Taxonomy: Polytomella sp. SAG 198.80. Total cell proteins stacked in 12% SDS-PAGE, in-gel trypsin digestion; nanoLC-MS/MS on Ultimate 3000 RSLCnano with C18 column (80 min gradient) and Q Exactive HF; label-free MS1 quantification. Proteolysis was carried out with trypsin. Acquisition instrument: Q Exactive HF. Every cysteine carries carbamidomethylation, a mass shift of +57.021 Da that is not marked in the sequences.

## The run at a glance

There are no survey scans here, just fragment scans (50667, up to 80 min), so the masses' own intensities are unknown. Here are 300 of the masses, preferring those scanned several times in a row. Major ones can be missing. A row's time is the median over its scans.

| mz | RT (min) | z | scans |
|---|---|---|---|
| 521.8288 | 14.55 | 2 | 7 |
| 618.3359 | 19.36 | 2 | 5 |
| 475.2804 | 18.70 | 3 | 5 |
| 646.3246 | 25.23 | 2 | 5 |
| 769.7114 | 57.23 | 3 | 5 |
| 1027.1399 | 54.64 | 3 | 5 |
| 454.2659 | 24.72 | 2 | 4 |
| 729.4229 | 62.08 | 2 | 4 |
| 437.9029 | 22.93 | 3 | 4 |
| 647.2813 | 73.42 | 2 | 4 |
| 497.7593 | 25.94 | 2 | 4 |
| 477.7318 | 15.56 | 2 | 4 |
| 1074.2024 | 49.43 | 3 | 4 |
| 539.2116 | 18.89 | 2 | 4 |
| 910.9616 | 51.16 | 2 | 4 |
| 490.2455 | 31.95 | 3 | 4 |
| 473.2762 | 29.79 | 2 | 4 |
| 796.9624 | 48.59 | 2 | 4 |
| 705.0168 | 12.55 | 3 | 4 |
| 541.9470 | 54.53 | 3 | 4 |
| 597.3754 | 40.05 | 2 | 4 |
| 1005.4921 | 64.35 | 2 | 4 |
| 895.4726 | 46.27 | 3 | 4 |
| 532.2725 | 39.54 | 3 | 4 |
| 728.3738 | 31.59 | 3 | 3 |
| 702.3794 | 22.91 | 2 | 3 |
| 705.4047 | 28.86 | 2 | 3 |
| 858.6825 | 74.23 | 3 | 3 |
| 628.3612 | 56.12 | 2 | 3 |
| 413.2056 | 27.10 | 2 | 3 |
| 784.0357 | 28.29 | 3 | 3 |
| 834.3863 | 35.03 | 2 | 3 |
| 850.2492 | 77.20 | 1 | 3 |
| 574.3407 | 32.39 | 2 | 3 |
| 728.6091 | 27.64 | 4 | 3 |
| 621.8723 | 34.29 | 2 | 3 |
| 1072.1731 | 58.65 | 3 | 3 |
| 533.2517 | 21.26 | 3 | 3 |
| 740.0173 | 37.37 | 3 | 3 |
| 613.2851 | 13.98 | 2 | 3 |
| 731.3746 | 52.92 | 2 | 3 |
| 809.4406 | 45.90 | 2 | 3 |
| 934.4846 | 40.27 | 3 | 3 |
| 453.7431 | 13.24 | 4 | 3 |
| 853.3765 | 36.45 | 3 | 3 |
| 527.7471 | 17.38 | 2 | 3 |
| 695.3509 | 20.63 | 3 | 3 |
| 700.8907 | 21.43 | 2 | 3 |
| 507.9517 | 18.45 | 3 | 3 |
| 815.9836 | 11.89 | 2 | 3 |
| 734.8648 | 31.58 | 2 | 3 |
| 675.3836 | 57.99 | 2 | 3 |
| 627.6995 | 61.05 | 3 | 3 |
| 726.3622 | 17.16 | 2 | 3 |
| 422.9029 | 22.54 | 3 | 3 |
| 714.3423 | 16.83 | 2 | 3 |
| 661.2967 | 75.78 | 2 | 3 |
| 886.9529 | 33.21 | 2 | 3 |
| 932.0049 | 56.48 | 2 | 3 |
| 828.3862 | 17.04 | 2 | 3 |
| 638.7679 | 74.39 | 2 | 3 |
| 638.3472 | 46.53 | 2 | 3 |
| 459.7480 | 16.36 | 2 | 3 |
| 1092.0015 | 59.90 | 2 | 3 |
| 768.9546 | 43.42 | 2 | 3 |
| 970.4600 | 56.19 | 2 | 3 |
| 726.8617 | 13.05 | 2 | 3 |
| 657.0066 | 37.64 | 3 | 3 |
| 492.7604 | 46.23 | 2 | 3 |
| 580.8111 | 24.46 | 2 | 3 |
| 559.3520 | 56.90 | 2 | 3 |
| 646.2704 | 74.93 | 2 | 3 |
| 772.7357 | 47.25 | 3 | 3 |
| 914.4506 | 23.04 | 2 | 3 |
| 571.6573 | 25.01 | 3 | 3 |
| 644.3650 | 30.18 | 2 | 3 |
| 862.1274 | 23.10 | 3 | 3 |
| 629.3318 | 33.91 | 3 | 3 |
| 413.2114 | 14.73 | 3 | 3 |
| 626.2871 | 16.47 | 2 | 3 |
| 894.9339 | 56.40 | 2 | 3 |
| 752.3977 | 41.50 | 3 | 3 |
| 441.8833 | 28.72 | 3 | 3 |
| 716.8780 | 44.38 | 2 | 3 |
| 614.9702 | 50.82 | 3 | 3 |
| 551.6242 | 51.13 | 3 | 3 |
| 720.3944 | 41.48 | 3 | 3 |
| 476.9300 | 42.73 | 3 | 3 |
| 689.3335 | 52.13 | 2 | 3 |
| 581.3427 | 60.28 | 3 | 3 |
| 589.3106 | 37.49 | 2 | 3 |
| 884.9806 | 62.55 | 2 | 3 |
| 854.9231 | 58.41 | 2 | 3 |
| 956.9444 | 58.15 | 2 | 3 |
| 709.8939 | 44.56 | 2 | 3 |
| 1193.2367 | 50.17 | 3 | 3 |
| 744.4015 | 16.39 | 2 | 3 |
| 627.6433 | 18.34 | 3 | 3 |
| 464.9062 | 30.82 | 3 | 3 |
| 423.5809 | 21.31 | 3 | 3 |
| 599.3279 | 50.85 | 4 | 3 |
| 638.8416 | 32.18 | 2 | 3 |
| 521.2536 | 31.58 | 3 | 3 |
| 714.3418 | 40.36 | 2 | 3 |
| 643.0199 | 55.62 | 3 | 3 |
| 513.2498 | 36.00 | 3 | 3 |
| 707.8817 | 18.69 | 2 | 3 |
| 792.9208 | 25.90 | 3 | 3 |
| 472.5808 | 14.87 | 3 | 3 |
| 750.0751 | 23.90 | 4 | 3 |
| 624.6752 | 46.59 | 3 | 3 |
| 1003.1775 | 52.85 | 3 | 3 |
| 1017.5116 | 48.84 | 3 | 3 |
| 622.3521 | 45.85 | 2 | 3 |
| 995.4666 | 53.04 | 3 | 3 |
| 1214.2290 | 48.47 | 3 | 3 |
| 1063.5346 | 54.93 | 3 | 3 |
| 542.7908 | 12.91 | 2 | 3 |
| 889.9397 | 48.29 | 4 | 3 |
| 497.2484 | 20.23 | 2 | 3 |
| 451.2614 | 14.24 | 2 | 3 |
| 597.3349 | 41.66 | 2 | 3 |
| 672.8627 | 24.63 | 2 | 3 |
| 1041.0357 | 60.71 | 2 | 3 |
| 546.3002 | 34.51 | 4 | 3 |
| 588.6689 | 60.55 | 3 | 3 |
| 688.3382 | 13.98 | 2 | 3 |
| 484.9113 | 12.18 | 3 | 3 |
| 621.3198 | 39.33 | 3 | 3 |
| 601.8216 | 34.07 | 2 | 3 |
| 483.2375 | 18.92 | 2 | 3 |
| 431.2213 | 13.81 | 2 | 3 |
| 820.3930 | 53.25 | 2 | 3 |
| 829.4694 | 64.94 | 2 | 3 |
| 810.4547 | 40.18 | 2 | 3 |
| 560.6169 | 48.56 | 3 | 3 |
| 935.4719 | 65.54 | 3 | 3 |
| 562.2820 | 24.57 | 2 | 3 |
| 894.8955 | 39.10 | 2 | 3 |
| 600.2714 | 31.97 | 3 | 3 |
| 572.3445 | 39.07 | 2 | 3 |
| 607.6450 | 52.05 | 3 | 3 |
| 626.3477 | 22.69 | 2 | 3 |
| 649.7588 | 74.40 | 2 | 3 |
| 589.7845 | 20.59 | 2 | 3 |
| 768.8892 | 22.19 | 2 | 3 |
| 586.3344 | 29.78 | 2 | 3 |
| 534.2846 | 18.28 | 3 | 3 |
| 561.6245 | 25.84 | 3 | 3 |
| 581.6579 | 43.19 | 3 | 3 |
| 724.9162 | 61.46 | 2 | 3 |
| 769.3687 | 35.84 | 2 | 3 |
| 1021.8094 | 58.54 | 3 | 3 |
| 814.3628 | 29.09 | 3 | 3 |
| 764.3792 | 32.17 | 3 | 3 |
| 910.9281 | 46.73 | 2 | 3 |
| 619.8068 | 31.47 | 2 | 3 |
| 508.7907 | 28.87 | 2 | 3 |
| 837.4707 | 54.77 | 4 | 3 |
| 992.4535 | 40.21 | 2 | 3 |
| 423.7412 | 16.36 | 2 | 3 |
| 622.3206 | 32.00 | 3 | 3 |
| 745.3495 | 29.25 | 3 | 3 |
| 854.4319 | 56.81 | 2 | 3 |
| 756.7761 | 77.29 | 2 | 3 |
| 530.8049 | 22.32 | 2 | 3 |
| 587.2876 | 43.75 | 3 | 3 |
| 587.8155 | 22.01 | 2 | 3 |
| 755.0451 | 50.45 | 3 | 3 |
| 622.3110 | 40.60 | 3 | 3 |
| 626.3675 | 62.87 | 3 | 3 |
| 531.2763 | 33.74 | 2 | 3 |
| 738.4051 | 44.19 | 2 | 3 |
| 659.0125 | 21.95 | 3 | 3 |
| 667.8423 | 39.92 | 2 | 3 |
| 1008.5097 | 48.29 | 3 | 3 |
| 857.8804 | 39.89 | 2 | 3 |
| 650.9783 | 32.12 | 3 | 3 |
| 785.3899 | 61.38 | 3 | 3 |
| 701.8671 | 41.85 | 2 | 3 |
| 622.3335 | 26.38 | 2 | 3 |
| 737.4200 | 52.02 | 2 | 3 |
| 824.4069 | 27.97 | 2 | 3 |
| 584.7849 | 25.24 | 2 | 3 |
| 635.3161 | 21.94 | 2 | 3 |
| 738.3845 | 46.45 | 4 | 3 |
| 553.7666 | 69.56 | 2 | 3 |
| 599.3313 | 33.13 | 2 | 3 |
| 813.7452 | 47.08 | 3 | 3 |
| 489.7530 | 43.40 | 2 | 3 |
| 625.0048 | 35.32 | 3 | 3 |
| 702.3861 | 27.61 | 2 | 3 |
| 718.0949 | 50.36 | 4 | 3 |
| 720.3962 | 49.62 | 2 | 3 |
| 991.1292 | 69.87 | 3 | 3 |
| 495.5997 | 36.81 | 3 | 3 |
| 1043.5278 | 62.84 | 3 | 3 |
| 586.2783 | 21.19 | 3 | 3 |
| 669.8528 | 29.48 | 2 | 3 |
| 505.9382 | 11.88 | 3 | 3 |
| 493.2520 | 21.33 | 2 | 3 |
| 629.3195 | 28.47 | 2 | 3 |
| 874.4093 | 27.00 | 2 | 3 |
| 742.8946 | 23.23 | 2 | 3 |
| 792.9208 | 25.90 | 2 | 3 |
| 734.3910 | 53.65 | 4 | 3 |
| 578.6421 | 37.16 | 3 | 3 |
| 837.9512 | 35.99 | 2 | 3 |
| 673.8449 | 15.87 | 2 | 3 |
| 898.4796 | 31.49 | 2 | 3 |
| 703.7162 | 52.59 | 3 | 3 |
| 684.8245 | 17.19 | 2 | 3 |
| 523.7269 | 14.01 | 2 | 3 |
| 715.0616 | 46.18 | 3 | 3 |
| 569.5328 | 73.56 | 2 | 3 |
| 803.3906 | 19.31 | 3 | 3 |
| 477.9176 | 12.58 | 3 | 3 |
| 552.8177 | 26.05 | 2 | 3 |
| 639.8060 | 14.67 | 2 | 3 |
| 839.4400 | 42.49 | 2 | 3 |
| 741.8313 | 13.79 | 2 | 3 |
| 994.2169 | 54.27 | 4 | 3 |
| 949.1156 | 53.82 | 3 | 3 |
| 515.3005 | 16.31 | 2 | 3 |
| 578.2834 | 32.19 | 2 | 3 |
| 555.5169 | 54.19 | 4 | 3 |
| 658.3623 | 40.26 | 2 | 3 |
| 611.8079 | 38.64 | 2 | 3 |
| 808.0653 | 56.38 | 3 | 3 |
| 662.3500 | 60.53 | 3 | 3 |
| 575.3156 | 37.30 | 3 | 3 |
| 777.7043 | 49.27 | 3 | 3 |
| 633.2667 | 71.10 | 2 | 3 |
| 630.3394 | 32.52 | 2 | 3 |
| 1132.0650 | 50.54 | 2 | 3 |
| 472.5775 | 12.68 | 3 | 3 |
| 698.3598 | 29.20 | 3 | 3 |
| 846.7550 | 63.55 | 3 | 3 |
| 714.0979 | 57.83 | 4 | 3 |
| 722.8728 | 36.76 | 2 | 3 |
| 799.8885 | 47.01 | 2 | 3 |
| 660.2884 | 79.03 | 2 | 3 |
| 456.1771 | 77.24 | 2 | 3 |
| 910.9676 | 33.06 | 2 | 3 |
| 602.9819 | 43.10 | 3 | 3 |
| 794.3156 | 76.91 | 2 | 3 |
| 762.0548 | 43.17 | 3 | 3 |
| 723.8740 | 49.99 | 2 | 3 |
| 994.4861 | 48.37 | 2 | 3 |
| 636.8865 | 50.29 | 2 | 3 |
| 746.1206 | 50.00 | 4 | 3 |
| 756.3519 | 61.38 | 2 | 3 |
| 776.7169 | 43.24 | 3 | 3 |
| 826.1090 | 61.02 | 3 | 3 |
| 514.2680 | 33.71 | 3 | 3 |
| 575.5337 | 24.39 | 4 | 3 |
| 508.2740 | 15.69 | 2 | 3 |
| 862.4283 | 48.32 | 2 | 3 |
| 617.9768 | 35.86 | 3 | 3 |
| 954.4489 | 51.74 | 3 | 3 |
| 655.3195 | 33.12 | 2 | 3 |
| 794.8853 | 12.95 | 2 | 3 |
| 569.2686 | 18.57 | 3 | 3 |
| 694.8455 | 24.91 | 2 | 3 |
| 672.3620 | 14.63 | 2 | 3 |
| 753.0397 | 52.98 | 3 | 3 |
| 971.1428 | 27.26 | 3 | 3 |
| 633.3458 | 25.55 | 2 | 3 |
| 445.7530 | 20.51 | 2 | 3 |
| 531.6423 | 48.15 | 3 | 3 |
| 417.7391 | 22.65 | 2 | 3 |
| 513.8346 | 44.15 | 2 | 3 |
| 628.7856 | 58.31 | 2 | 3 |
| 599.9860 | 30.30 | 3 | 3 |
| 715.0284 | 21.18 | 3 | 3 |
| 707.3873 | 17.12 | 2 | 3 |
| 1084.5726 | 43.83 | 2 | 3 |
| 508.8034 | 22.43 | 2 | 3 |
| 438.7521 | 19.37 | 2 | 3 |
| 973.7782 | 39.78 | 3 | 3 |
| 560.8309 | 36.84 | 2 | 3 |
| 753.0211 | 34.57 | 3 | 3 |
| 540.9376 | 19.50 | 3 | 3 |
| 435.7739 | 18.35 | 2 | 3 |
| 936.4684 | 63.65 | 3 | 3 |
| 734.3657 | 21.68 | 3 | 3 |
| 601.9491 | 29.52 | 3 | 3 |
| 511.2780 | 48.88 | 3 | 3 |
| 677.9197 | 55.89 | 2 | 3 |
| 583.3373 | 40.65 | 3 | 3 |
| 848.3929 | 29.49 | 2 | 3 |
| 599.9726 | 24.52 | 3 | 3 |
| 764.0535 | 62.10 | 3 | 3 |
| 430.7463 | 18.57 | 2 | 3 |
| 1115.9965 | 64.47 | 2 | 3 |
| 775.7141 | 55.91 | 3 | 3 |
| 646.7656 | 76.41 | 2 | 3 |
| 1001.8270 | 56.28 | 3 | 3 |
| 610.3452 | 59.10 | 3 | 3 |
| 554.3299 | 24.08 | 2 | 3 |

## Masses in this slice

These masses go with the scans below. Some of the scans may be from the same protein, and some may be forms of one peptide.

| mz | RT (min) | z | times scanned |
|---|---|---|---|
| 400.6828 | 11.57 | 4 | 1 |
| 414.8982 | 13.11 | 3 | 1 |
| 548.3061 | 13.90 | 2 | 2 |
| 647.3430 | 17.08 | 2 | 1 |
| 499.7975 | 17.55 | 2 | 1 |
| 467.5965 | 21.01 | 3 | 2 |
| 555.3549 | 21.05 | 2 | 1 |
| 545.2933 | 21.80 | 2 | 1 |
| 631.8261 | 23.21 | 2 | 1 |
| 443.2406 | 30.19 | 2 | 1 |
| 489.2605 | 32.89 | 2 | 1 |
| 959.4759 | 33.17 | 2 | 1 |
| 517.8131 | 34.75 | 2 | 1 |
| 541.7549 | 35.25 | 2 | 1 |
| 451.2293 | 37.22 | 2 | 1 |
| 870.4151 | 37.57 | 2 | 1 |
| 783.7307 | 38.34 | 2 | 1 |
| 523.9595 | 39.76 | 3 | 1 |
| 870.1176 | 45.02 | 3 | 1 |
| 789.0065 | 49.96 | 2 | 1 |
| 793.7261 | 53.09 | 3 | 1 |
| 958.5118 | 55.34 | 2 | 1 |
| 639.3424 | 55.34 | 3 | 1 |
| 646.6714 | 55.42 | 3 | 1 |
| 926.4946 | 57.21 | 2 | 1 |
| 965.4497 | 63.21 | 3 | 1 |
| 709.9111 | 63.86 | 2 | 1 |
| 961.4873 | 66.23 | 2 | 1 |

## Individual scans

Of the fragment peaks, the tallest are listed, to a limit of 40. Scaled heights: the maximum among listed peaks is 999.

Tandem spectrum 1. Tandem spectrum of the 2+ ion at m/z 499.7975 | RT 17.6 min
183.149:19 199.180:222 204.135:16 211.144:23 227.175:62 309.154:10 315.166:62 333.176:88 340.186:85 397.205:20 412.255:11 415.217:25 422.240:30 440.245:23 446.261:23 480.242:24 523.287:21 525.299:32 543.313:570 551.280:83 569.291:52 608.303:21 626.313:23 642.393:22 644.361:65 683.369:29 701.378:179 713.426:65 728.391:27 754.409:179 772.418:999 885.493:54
Labelled peaks:
644.361	y6
701.378	y7 +G
772.418	y8 +A
885.493	y9 +I
227.175	b2 +II
683.369	y7-H2O
754.409	y8-H2O
199.180	a2
340.186	internal LEP
Best match: IIAGSLEPAK
Certainty: good, 90%
Other contenders: none in contention

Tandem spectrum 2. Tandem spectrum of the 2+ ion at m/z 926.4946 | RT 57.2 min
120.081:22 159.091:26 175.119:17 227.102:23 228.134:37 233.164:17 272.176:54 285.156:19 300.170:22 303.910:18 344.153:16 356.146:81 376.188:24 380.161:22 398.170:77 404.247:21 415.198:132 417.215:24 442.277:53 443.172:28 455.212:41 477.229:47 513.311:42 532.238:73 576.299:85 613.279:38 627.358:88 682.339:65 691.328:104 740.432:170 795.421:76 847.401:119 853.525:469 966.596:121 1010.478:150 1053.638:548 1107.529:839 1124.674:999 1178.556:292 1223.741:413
Labelled peaks:
175.119	y1 +R
442.277	y4 +PGL
513.311	y5 +A
627.358	y6 +N
740.432	y7 +L
853.525	y8 +L
966.596	y9 +I
1053.638	y10 +S
1124.674	y11 +A
1223.741	y12 +V
227.102	internal PE
228.134	internal LN
356.146	internal PEE
443.172	internal ESPE
455.212	internal PEEV
613.279	internal PEEVAS
Best match: GESPEEVASILLNAPGLR
Certainty: firm, 99%
Other contenders: none in contention

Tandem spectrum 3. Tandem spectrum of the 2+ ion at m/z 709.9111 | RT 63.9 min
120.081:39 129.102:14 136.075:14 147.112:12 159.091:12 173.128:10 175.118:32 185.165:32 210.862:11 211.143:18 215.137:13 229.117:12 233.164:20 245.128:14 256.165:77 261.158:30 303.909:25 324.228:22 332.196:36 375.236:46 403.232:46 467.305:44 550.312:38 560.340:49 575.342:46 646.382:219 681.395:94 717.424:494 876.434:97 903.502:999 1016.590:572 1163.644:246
Labelled peaks:
175.118	y1 +R
403.232	y3 +LD
903.502	b8
1016.590	b9 +L
229.117	internal LD
136.075	Imm-Y
Best match: KYQKNAVALLDR
Certainty: speculative, 30%
Other contenders: none in contention

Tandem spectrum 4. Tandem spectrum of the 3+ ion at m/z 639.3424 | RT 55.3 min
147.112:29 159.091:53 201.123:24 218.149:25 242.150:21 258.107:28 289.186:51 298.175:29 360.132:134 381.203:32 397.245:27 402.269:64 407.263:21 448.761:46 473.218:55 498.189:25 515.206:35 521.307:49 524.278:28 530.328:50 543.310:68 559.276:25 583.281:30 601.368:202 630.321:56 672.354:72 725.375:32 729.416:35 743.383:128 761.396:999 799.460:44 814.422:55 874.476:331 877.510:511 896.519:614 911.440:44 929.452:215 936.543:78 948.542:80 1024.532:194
Labelled peaks:
147.112	y1 +K
218.149	y2 +A
289.186	y3 +A
402.269	y4 +I
530.328	y5 +Q
601.368	y6 +A
761.396	y7 +C
381.203	y7++
874.476	y8 +I
543.310	b5
672.354	b6 +E
743.383	b7 +A
814.422	b8 +A
929.452	b9 +D
201.123	y2-NH3
298.175	b3-H2O
397.245	b4-H2O
725.375	b7-H2O
911.440	b9-H2O
1024.532	b10-H2O
242.150	internal QI
258.107	internal QE
360.132	internal CAQ
473.218	internal ICAQ
Best match: ITTVQEAADLICAQIAAK
Certainty: firm, 99%
Other contenders: none in contention

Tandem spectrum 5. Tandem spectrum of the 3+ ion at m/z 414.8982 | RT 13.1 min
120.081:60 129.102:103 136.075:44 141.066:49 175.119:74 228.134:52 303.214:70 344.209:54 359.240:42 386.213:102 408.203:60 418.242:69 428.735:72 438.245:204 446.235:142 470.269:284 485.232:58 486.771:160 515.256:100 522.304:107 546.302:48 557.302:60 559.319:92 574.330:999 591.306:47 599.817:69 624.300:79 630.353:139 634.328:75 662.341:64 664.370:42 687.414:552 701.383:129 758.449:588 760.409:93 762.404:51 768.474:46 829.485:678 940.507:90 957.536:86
Labelled peaks:
303.214	y2 +RK
418.242	y3 +D
574.330	y5 +GV
687.414	y6 +L
344.209	y6++
758.449	y7 +A
829.485	y8 +A
957.536	y9 +Q
485.232	b5
129.102	y1-H2O
557.302	y5-NH3
940.507	y9-NH3
470.269	y9-H2O++
228.134	internal VQ
Best match: ADVQAALGVDRK
Certainty: firm, 99%
Other contenders: none in contention

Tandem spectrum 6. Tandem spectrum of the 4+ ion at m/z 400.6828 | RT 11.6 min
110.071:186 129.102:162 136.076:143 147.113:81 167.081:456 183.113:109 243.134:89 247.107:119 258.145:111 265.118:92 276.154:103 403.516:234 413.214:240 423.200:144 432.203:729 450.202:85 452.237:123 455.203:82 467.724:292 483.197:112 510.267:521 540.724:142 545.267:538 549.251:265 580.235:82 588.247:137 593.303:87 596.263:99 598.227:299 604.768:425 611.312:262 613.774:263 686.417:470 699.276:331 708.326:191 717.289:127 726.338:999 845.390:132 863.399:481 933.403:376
Labelled peaks:
147.113	y1 +K
276.154	y2 +E
413.214	y3 +H
510.267	y4 +P
611.312	y5 +T
726.338	y6 +D
863.399	y7 +H
432.203	y7++
467.724	y8++ +A
549.251	y9++ +Y
613.774	y10++ +E
129.102	y1-H2O
258.145	y2-H2O
593.303	y5-H2O
708.326	y6-H2O
845.390	y7-H2O
423.200	y7-H2O++
604.768	y10-H2O++
243.134	internal LE
110.071	Imm-H
136.076	Imm-Y
Best match: EMLEYAHDTPHEK
Certainty: firm, 99%
Other contenders: none in contention

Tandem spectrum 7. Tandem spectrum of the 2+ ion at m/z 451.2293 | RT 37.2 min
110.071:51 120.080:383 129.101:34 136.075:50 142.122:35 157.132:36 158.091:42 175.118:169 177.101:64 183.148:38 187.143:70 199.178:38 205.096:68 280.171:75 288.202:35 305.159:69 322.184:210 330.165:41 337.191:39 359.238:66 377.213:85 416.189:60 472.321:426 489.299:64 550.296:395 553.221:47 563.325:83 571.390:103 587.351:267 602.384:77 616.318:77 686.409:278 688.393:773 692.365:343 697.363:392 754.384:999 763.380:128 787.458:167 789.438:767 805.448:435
Labelled peaks:
175.118	y1 +R
322.184	y2 +F
550.296	y4 +VE
697.363	y5 +F
754.384	y6 +G
205.096	b2 +FG
158.091	y1-NH3
305.159	y2-NH3
177.101	a2
120.080	Imm-F
Best match: FGFVEFR
Certainty: firm, 99%
Other contenders: none in contention

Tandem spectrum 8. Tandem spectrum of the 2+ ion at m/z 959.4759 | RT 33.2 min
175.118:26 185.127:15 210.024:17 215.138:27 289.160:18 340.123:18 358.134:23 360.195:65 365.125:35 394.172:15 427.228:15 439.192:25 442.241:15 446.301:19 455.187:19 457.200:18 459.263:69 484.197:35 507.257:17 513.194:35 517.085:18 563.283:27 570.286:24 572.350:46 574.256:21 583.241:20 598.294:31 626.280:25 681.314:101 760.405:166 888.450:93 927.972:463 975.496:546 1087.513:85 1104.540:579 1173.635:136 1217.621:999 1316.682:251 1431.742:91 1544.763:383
Labelled peaks:
175.118	y1 +R
289.160	y2 +N
360.195	y3 +A
459.263	y4 +V
572.350	y5 +L
760.405	y7 +GM
975.496	y9 +SQ
1104.540	y10 +E
1217.621	y11 +L
1316.682	y12 +V
1544.763	y15 +GGN
442.241	y4-NH3
1087.513	y10-NH3
681.314	b7-H2O
215.138	a2
358.134	internal EGGN
Best match: EIEGGNVLESQGMLVANR selected as M+2
Certainty: firm, 99%
Other contenders: none in contention

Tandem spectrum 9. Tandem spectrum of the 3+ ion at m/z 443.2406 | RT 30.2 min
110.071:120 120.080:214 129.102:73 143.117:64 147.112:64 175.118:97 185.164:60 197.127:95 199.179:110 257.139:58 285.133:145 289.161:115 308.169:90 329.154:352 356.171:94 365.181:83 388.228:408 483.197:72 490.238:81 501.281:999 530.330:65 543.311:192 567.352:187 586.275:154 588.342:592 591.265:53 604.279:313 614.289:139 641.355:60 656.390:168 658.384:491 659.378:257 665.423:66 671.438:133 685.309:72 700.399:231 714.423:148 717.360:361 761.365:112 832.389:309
Labelled peaks:
147.112	y1 +K
567.352	y5
714.423	y6 +F
285.133	b2 +HF
614.289	b5 +SEL
761.365	b6 +F
832.389	b7 +A
129.102	y1-H2O
483.197	b4-H2O
257.139	a2
308.169	internal AHV
356.171	internal FAH
110.071	Imm-H
120.080	Imm-F
Best match: HFSELFAHVLK
Certainty: firm, 99%
Other contenders: none in contention

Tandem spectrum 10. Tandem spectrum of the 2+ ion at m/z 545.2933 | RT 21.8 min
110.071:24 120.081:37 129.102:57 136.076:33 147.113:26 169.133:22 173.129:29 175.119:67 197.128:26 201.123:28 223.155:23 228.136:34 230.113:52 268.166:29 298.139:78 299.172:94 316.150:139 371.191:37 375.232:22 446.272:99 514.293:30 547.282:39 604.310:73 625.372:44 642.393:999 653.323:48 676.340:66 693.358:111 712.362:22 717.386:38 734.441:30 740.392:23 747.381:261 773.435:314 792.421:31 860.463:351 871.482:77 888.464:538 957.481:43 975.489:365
Labelled peaks:
175.119	y1 +R
375.232	y3 +IS
446.272	y4 +A
642.393	y6 +PV
773.435	y7 +M
888.464	y8 +D
975.489	y9 +S
201.123	b2 +LS
316.150	b3 +D
625.372	y6-NH3
957.481	y9-H2O
298.139	b3-H2O
173.129	a2
169.133	internal PV-CO
197.128	internal PV
268.166	internal PVA
Best match: LSDMPVAISR selected as M+1
Certainty: good, 90%
Other contenders: TQIAQELMR [speculative, 5%]

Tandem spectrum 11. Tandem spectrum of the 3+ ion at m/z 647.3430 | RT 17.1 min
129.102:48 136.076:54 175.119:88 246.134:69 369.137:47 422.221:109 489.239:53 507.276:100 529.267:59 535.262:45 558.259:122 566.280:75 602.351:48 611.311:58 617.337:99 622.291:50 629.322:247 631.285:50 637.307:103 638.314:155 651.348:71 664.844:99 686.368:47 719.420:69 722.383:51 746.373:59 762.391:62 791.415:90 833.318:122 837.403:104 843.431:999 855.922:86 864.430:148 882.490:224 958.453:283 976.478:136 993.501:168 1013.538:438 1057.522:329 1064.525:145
Labelled peaks:
175.119	y1 +R
489.239	y4 +GQE
617.337	y5 +K
746.373	y6 +E
843.431	y7 +P
422.221	y7++
958.453	y8 +D
1057.522	y9 +V
529.267	y9++
629.322	y11++ +SI
664.844	y12++ +A
Best match: LLQEQASIVDPEKGQER
Certainty: firm, 99%
Other contenders: none in contention

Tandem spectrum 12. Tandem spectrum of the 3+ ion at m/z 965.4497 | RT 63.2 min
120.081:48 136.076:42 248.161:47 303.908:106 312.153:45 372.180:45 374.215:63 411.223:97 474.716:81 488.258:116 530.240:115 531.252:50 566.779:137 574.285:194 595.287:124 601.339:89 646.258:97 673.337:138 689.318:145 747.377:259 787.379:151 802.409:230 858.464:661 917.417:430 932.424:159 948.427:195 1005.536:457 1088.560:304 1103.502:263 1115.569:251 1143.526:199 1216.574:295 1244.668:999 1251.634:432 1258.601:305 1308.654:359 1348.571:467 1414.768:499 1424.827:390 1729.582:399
Labelled peaks: -
Best match: not identified

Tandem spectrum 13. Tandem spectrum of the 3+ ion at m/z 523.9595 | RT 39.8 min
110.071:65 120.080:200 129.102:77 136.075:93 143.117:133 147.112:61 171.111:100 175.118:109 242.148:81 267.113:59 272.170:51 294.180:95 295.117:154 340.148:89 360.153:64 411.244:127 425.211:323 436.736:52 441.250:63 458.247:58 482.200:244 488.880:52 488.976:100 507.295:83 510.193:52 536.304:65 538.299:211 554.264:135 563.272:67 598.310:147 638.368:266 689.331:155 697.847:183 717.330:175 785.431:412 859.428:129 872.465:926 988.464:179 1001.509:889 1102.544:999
Labelled peaks:
175.118	y1 +R
411.244	y3 +HV
638.368	y5 +NL
872.465	y7 +SF
436.736	y7++
1001.509	y8 +E
1102.544	y9 +T
171.111	b2 +AV
242.148	b3 +A
785.431	b8
507.295	y4-NH3
143.117	a2
110.071	Imm-H
120.080	Imm-F
Best match: AVALLTESFNLHVR
Certainty: firm, 99%
Other contenders: none in contention

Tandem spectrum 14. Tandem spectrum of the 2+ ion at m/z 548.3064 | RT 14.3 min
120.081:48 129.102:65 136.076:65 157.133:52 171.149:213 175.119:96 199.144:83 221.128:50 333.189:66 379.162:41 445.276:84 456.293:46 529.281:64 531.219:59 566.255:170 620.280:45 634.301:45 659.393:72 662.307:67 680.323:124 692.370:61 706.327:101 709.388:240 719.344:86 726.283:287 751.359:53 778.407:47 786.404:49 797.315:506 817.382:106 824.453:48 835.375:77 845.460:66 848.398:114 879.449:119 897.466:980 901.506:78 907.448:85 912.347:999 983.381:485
Labelled peaks:
445.276	y4
709.388	y6 +YT
897.466	y8 +TS
199.144	b2 +VV
129.102	y1-H2O
692.370	y6-NH3
778.407	y7-H2O
879.449	y8-H2O
171.149	a2
379.162	internal YTN
136.076	Imm-Y
Best match: VVTSYTNIAK
Certainty: good, 90%
Other contenders: none in contention

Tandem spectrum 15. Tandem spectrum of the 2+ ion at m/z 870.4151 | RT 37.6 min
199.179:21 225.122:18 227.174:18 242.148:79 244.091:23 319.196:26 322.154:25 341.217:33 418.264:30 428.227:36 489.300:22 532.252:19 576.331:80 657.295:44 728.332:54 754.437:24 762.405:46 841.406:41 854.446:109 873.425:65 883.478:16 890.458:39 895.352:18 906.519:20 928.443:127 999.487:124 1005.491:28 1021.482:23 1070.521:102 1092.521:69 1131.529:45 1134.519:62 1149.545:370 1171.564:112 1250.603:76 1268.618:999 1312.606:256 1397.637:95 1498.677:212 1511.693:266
Labelled peaks:
319.196	y3 +TAK
418.264	y4 +V
489.300	y5 +A
576.331	y6 +S
762.405	y7 +W
890.458	y8 +Q
1005.491	y9 +D
1092.521	y10 +S
1149.545	y11 +G
1312.606	y12 +Y
1498.677	y13 +W
242.148	b2 +LQ
428.227	b3 +W
1131.529	y11-H2O
225.122	b2-NH3
Best match: LQWYGSDQWSAVTAK
Certainty: firm, 99%
Other contenders: none in contention

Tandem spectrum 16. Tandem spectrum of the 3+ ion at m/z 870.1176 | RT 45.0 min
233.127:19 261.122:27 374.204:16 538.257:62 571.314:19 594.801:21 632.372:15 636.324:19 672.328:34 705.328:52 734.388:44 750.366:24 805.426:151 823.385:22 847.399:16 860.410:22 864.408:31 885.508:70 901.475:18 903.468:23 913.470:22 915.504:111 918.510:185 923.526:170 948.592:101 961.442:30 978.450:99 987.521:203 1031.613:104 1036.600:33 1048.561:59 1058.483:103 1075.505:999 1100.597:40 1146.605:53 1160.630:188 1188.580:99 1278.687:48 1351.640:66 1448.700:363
Labelled peaks:
636.324	y6
750.366	y7 +N
864.408	y8 +N
978.450	y9 +N
1075.505	y10 +P
538.257	y10++
1188.580	y11 +L
594.801	y11++
1351.640	y12 +Y
1448.700	y13 +P
734.388	b7
805.426	b8 +A
918.510	b9 +L
1160.630	b11 +LE
1058.483	y10-NH3
901.475	b9-NH3
233.127	internal PY-CO
261.122	internal PY
374.204	internal PYL
Best match: GHLQQGLALLEPYLPNNNSSSVTR
Certainty: firm, 99%
Other contenders: none in contention

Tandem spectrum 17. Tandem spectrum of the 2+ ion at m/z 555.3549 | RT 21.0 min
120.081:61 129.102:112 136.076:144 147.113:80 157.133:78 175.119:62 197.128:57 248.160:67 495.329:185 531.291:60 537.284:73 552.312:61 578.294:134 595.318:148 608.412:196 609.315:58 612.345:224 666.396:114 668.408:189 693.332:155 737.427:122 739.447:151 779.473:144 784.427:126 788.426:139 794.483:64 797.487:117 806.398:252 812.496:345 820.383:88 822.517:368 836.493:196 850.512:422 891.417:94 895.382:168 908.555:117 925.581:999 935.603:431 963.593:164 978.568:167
Labelled peaks:
147.113	y1 +K
812.496	y7
925.581	y8 +L
737.427	b7
850.512	b8 +L
963.593	b9 +L
129.102	y1-H2O
794.483	y7-H2O
908.555	y8-NH3
157.133	a2
822.517	a8
935.603	a9
Best match: ALLERPGLLK
Certainty: firm, 99%
Other contenders: none in contention

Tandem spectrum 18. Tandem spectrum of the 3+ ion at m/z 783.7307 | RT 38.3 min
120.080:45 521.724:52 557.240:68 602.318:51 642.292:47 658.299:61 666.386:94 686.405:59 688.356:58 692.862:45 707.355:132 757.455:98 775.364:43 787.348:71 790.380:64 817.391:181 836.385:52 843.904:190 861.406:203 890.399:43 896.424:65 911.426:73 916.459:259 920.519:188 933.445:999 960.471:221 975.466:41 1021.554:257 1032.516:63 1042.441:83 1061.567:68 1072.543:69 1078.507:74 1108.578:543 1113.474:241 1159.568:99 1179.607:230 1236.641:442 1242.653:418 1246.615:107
Labelled peaks:
707.355	y6
836.385	y7 +E
933.445	y8 +P
1032.516	y9 +V
1242.653	y11 +PL
790.380	b7
861.406	b8 +A
960.471	b9 +V
1108.578	y20-H2O++
658.299	internal PETSKD
120.080	Imm-F
Best match: DKQAAFEAVFPLVPETSKDEK
Certainty: good, 90%
Other contenders: none in contention

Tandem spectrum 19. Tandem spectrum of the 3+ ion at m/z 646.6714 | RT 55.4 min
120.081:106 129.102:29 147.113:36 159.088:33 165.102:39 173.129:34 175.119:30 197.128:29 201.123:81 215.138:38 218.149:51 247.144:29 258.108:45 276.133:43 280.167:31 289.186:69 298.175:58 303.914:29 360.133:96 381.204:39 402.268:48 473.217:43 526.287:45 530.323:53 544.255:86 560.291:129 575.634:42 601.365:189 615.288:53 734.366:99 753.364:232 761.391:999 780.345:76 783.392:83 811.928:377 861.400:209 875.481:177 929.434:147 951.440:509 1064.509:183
Against scan 4, the neutral mass is about 21.99 Da heavier. Recurring here: that scan's y1, y2, y3, y4, y5, y6, y7 and y7++. Moved by the same mass: scan 4's b9 to 951.440.
Labelled peaks:
147.113	y1 +K
218.149	y2 +A
289.186	y3 +A
402.268	y4 +I
530.323	y5 +Q
601.365	y6 +A
761.391	y7 +C
381.204	y7++
811.928	y15++
215.138	b2 +IT
951.440	b9
1064.509	b10 +L
129.102	y1-H2O
201.123	y2-NH3
753.364	y14-H2O++
197.128	b2-H2O
298.175	b3-H2O
526.287	b5-NH3
258.108	internal AAD
360.133	internal CAQ
473.217	internal ICAQ
Best match: ITTVQEAADLICAQIAAK with a sodium ion in place of a proton (+21.982 Da) (unlocalised)
Certainty: good, 90%
Other contenders: none in contention

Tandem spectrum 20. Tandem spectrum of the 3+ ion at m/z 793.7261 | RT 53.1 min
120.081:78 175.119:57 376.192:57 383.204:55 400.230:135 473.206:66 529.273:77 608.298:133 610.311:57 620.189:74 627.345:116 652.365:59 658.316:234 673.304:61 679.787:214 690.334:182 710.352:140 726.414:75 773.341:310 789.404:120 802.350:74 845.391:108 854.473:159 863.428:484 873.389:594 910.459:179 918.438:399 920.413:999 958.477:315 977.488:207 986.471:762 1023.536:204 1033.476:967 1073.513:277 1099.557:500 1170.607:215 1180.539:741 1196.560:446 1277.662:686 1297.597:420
Labelled peaks:
175.119	y1 +R
400.230	y3 +PQ
529.273	y4 +E
658.316	y5 +E
773.341	y6 +D
920.413	y7 +F
1196.560	y9 +YI
1297.597	y10 +T
627.345	b7
726.414	b8 +V
854.473	b9 +Q
383.204	y3-NH3
120.081	Imm-F
Best match: VGGSNVLVQPMTYIFDEEPQR
Certainty: firm, 99%
Other contenders: none in contention

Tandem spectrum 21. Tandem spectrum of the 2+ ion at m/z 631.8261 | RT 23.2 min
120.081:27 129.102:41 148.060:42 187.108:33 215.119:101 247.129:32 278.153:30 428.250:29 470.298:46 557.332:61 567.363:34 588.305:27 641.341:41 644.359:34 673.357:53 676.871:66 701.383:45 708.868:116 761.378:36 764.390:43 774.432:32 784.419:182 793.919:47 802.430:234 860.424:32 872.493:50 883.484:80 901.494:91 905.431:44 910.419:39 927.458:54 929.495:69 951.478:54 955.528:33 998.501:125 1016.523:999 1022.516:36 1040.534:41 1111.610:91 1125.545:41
Labelled peaks:
148.060	y1 +E
247.129	y2 +V
470.298	b4
557.332	b5 +S
644.359	b6 +S
701.383	b7 +G
802.430	b8 +T
901.494	b9 +V
1016.523	b10 +D
784.419	b8-H2O
883.484	b9-H2O
998.501	b10-H2O
774.432	a8
Best match: KLDLSSGTVDVE
Certainty: firm, 99%
Other contenders: none in contention

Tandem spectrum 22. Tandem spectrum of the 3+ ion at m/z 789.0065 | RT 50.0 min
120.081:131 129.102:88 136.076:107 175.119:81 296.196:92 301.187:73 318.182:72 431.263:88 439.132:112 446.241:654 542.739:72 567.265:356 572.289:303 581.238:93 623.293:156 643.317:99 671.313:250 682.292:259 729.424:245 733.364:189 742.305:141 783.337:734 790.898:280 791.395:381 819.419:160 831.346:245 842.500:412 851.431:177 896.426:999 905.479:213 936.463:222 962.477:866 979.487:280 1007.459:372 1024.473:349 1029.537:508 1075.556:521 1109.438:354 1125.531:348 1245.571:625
Labelled peaks:
175.119	y1 +R
567.265	y4 +FMN
682.292	y5 +D
783.337	y6 +T
896.426	y7 +L
1024.473	y8 +Q
1125.531	y9 +T
671.313	b6
831.346	b7 +C
1109.438	b9 +YD
1007.459	y8-NH3
643.317	a6
120.081	Imm-F
136.076	Imm-Y
Best match: KCDGPLCYDMTQLTDFMNR
Certainty: firm, 99%
Other contenders: none in contention

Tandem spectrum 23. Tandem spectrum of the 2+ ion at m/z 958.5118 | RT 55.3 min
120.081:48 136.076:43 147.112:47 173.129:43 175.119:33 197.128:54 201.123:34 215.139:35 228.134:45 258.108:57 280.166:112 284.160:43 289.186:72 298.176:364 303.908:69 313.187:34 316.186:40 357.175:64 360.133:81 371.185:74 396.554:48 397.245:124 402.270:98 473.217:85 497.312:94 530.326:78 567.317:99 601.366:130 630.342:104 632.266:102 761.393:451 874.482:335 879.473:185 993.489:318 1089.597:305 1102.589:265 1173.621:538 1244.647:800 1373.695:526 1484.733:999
The same neutral mass as scan 4, at another charge and at about the same time. The peaks in common include scan 4's y1, y3, y4, y5, y6, y7 and y8.
Labelled peaks:
147.112	y1 +K
289.186	y3 +AA
402.270	y4 +I
530.326	y5 +Q
601.366	y6 +A
761.393	y7 +C
874.482	y8 +I
1102.589	y10 +DL
1173.621	y11 +A
1244.647	y12 +A
1373.695	y13 +E
215.139	b2 +IT
316.186	b3 +T
201.123	y2-NH3
1484.733	y14-NH3
197.128	b2-H2O
298.176	b3-H2O
397.245	b4-H2O
228.134	internal VQ
258.108	internal QE
313.187	internal AQI
357.175	internal VQE
360.133	internal CAQ
473.217	internal ICAQ
Best match: ITTVQEAADLICAQIAAK
Certainty: firm, 99%
Other contenders: none in contention

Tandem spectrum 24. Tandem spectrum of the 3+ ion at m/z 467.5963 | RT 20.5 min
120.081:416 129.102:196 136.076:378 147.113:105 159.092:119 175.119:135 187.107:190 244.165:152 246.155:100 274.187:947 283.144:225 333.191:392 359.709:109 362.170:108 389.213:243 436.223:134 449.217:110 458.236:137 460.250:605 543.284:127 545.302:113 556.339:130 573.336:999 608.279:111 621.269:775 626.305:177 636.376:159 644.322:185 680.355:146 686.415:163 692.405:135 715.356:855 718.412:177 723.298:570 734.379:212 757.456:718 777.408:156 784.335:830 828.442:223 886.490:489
Labelled peaks:
175.119	y1 +R
274.187	y2 +V
389.213	y3 +D
460.250	y4 +A
573.336	y5 +L
686.415	y6 +I
757.456	y7 +A
886.490	y8 +E
644.322	b6
715.356	b7 +A
828.442	b8 +I
626.305	b6-H2O
244.165	a3
Best match: ATVDKEAILADVR
Certainty: firm, 99%
Other contenders: none in contention

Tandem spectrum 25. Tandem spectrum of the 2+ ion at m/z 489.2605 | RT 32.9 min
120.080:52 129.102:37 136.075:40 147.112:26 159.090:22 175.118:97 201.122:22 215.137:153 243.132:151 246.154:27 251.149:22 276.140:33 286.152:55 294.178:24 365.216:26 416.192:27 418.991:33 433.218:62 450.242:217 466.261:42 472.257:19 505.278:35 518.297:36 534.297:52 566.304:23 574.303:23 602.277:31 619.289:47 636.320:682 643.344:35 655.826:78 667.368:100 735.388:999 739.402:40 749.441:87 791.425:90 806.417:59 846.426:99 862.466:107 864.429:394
Labelled peaks:
175.118	y1 +R
450.242	y3 +FQ
636.320	y4 +W
735.388	y5 +V
864.429	y6 +E
243.132	b2 +LE
286.152	y2-NH3
433.218	y3-NH3
619.289	y4-NH3
846.426	y6-H2O
215.137	a2
120.080	Imm-F
159.090	Imm-W
Best match: LEVWFQR
Certainty: firm, 99%
Other contenders: none in contention

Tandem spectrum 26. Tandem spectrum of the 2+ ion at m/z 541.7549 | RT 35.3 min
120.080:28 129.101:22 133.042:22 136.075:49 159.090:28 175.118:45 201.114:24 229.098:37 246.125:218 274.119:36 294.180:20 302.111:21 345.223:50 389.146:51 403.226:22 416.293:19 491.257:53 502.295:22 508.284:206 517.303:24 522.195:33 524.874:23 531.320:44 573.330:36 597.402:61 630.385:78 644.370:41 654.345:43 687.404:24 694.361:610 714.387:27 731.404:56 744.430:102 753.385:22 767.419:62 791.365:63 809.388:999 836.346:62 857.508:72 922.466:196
Labelled peaks:
175.118	y1 +R
345.223	y3 +GL
508.284	y4 +Y
694.361	y5 +W
809.388	y6 +D
922.466	y7 +L
274.119	b2 +CL
389.146	b3 +D
491.257	y4-NH3
133.042	a1
246.125	a2
302.111	internal DW
522.195	internal DWYG
136.075	Imm-Y
159.090	Imm-W
Best match: CLDWYGLR
Certainty: firm, 99%
Other contenders: none in contention

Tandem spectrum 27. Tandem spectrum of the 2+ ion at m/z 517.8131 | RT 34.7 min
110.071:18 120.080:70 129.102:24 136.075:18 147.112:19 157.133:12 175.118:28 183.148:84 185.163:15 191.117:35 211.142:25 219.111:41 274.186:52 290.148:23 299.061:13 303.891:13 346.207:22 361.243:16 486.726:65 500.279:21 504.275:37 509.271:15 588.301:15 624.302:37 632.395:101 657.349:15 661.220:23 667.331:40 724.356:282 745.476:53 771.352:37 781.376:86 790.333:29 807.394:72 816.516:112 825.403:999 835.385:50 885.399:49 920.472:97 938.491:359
Labelled peaks:
147.112	y1 +K
361.243	y3 +TL
632.395	y6 +LSA
745.476	y7 +I
816.516	y8 +A
219.111	b2 +FA
290.148	b3 +A
129.102	y1-H2O
191.117	a2
120.080	Imm-F
Best match: FAAILSATLK
Certainty: firm, 99%
Other contenders: none in contention

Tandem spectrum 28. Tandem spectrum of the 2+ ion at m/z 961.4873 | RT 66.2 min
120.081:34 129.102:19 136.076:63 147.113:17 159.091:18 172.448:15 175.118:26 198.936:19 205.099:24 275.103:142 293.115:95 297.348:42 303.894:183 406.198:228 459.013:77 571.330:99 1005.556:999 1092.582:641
Labelled peaks:
147.113	y1 +K
1005.556	y9
1092.582	y10 +S
293.115	b2 +(ac)-SY
406.198	b3 +L
129.102	y1-H2O
275.103	b2-H2O
205.099	internal GF
120.081	Imm-F
136.076	Imm-Y
Best match: (ac)-SYLYNFSPTGFLETIK
Certainty: good, 90%
Other contenders: none in contention

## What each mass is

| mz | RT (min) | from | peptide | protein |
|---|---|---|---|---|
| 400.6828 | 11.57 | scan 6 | EMLEYAHDTPHEK | 26S proteasome regulatory subunit RPN2 C-terminal domain-containing protein (A0A7S0UZK3) |
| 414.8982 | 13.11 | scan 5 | ADVQAALGVDRK | Carboxypeptidase (A0A6U0XED1) |
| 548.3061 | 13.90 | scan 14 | VVTSYTNIAK | ATP phosphoribosyltransferase (A0A7S0VXH2) |
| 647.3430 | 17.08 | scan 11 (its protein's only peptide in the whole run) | LLQEQASIVDPEKGQER | Uncharacterized protein (A0A7S0UYV7) (rests on one peptide) |
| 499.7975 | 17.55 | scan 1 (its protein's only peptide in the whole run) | IIAGSLEPAK | Uncharacterized protein (A0A7S0VQY7) (rests on one peptide) |
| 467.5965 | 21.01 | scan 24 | ATVDKEAILADVR | Acyl carrier protein (A6XGU0) |
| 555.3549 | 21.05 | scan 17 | ALLERPGLLK | ATP phosphoribosyltransferase (A0A7S0VXH2) |
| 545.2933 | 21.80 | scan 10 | LSDMPVAISR selected as M+1 | Attractin/MKLN-like beta-propeller domain-containing protein (A0A7S0UVS6) |
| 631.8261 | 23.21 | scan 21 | KLDLSSGTVDVE | ATP phosphoribosyltransferase (A0A7S0VXH2) |
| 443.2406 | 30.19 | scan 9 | HFSELFAHVLK | W2 domain-containing protein (A0A7S0UWL7) |
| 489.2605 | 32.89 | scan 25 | LEVWFQR | ATP phosphoribosyltransferase (A0A7S0VXH2) |
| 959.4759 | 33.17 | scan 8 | EIEGGNVLESQGMLVANR selected as M+2 | ATP phosphoribosyltransferase (A0A7S0VXH2) |
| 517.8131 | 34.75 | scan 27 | FAAILSATLK | 26S proteasome regulatory subunit RPN2 C-terminal domain-containing protein (A0A7S0UZK3) |
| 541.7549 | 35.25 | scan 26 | CLDWYGLR | Uncharacterized protein (A0A7S0UK00) |
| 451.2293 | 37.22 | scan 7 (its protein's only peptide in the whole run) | FGFVEFR | RRM domain-containing protein (A0A7S0YTM3) (rests on one peptide) |
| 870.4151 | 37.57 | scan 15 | LQWYGSDQWSAVTAK | Carboxypeptidase (A0A6U0XED1) |
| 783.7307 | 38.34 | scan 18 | DKQAAFEAVFPLVPETSKDEK | Uncharacterized protein (A0A7S0UK00) |
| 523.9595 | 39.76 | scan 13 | AVALLTESFNLHVR | 26S proteasome regulatory subunit RPN2 C-terminal domain-containing protein (A0A7S0UZK3) |
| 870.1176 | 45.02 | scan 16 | GHLQQGLALLEPYLPNNNSSSVTR | 26S proteasome regulatory subunit RPN2 C-terminal domain-containing protein (A0A7S0UZK3) |
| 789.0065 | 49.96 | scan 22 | KCDGPLCYDMTQLTDFMNR | Carboxypeptidase (A0A6U0XED1) |
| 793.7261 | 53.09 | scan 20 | VGGSNVLVQPMTYIFDEEPQR | ATP phosphoribosyltransferase (A0A7S0VXH2) |
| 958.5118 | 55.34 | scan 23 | ITTVQEAADLICAQIAAK | Acyl carrier protein (A6XGU0) |
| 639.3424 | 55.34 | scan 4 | ITTVQEAADLICAQIAAK | Acyl carrier protein (A6XGU0) |
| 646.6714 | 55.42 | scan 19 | ITTVQEAADLICAQIAAK + a sodium ion in place of a proton (+21.982 Da) (site open) | Acyl carrier protein (A6XGU0) |
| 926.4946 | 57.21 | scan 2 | GESPEEVASILLNAPGLR | ATP phosphoribosyltransferase (A0A7S0VXH2) |
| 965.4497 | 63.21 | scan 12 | unlabelled | - |
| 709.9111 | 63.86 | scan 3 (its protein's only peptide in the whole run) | KYQKNAVALLDR (only a guess) | Uncharacterized protein (A0A7S0VGP6), if the peptide is right (rests on one peptide) |
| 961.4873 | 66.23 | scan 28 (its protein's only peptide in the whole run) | (ac)-SYLYNFSPTGFLETIK | Suppressor of forked domain-containing protein (A0A7S0YRX4) (rests on one peptide) |

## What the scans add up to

- Scans 2, 8, 14, 17, 20, 21 and 25: 7 peptides of ATP phosphoribosyltransferase (PPAR00522_LOCUS22255, A0A7S0VXH2, Polytomella parva). These scans cover residues 98-104, 184-193, 242-259, 261-270, 297-314, 370-390 and 397-408 of its 408 residues.
- Scans 4, 19, 23 and 24: 2 peptides of Acyl carrier protein (PPAR00522_LOCUS21556, A6XGU0, Polytomella parva). These scans cover residues 44-56 and 110-127 of its 127 residues.
- Scans 5, 15 and 22: 3 peptides of Carboxypeptidase (PPAR00522_LOCUS15731, A0A6U0XED1, Polytomella parva). These scans cover residues 300-330 and 387-401 of its 534 residues.
- Scans 6, 13, 16 and 27: 4 peptides of 26S proteasome regulatory subunit RPN2 C-terminal domain-containing protein (PPAR00522_LOCUS12300, A0A7S0UZK3, Polytomella parva). These scans cover residues 333-356, 457-469, 562-575 and 752-761 of its 793 residues.
- Scans 18 and 26: 2 peptides of Uncharacterized protein (PPAR00522_LOCUS1249, A0A7S0UK00, Polytomella parva). These scans cover residues 78-85 and 91-111 of its 117 residues.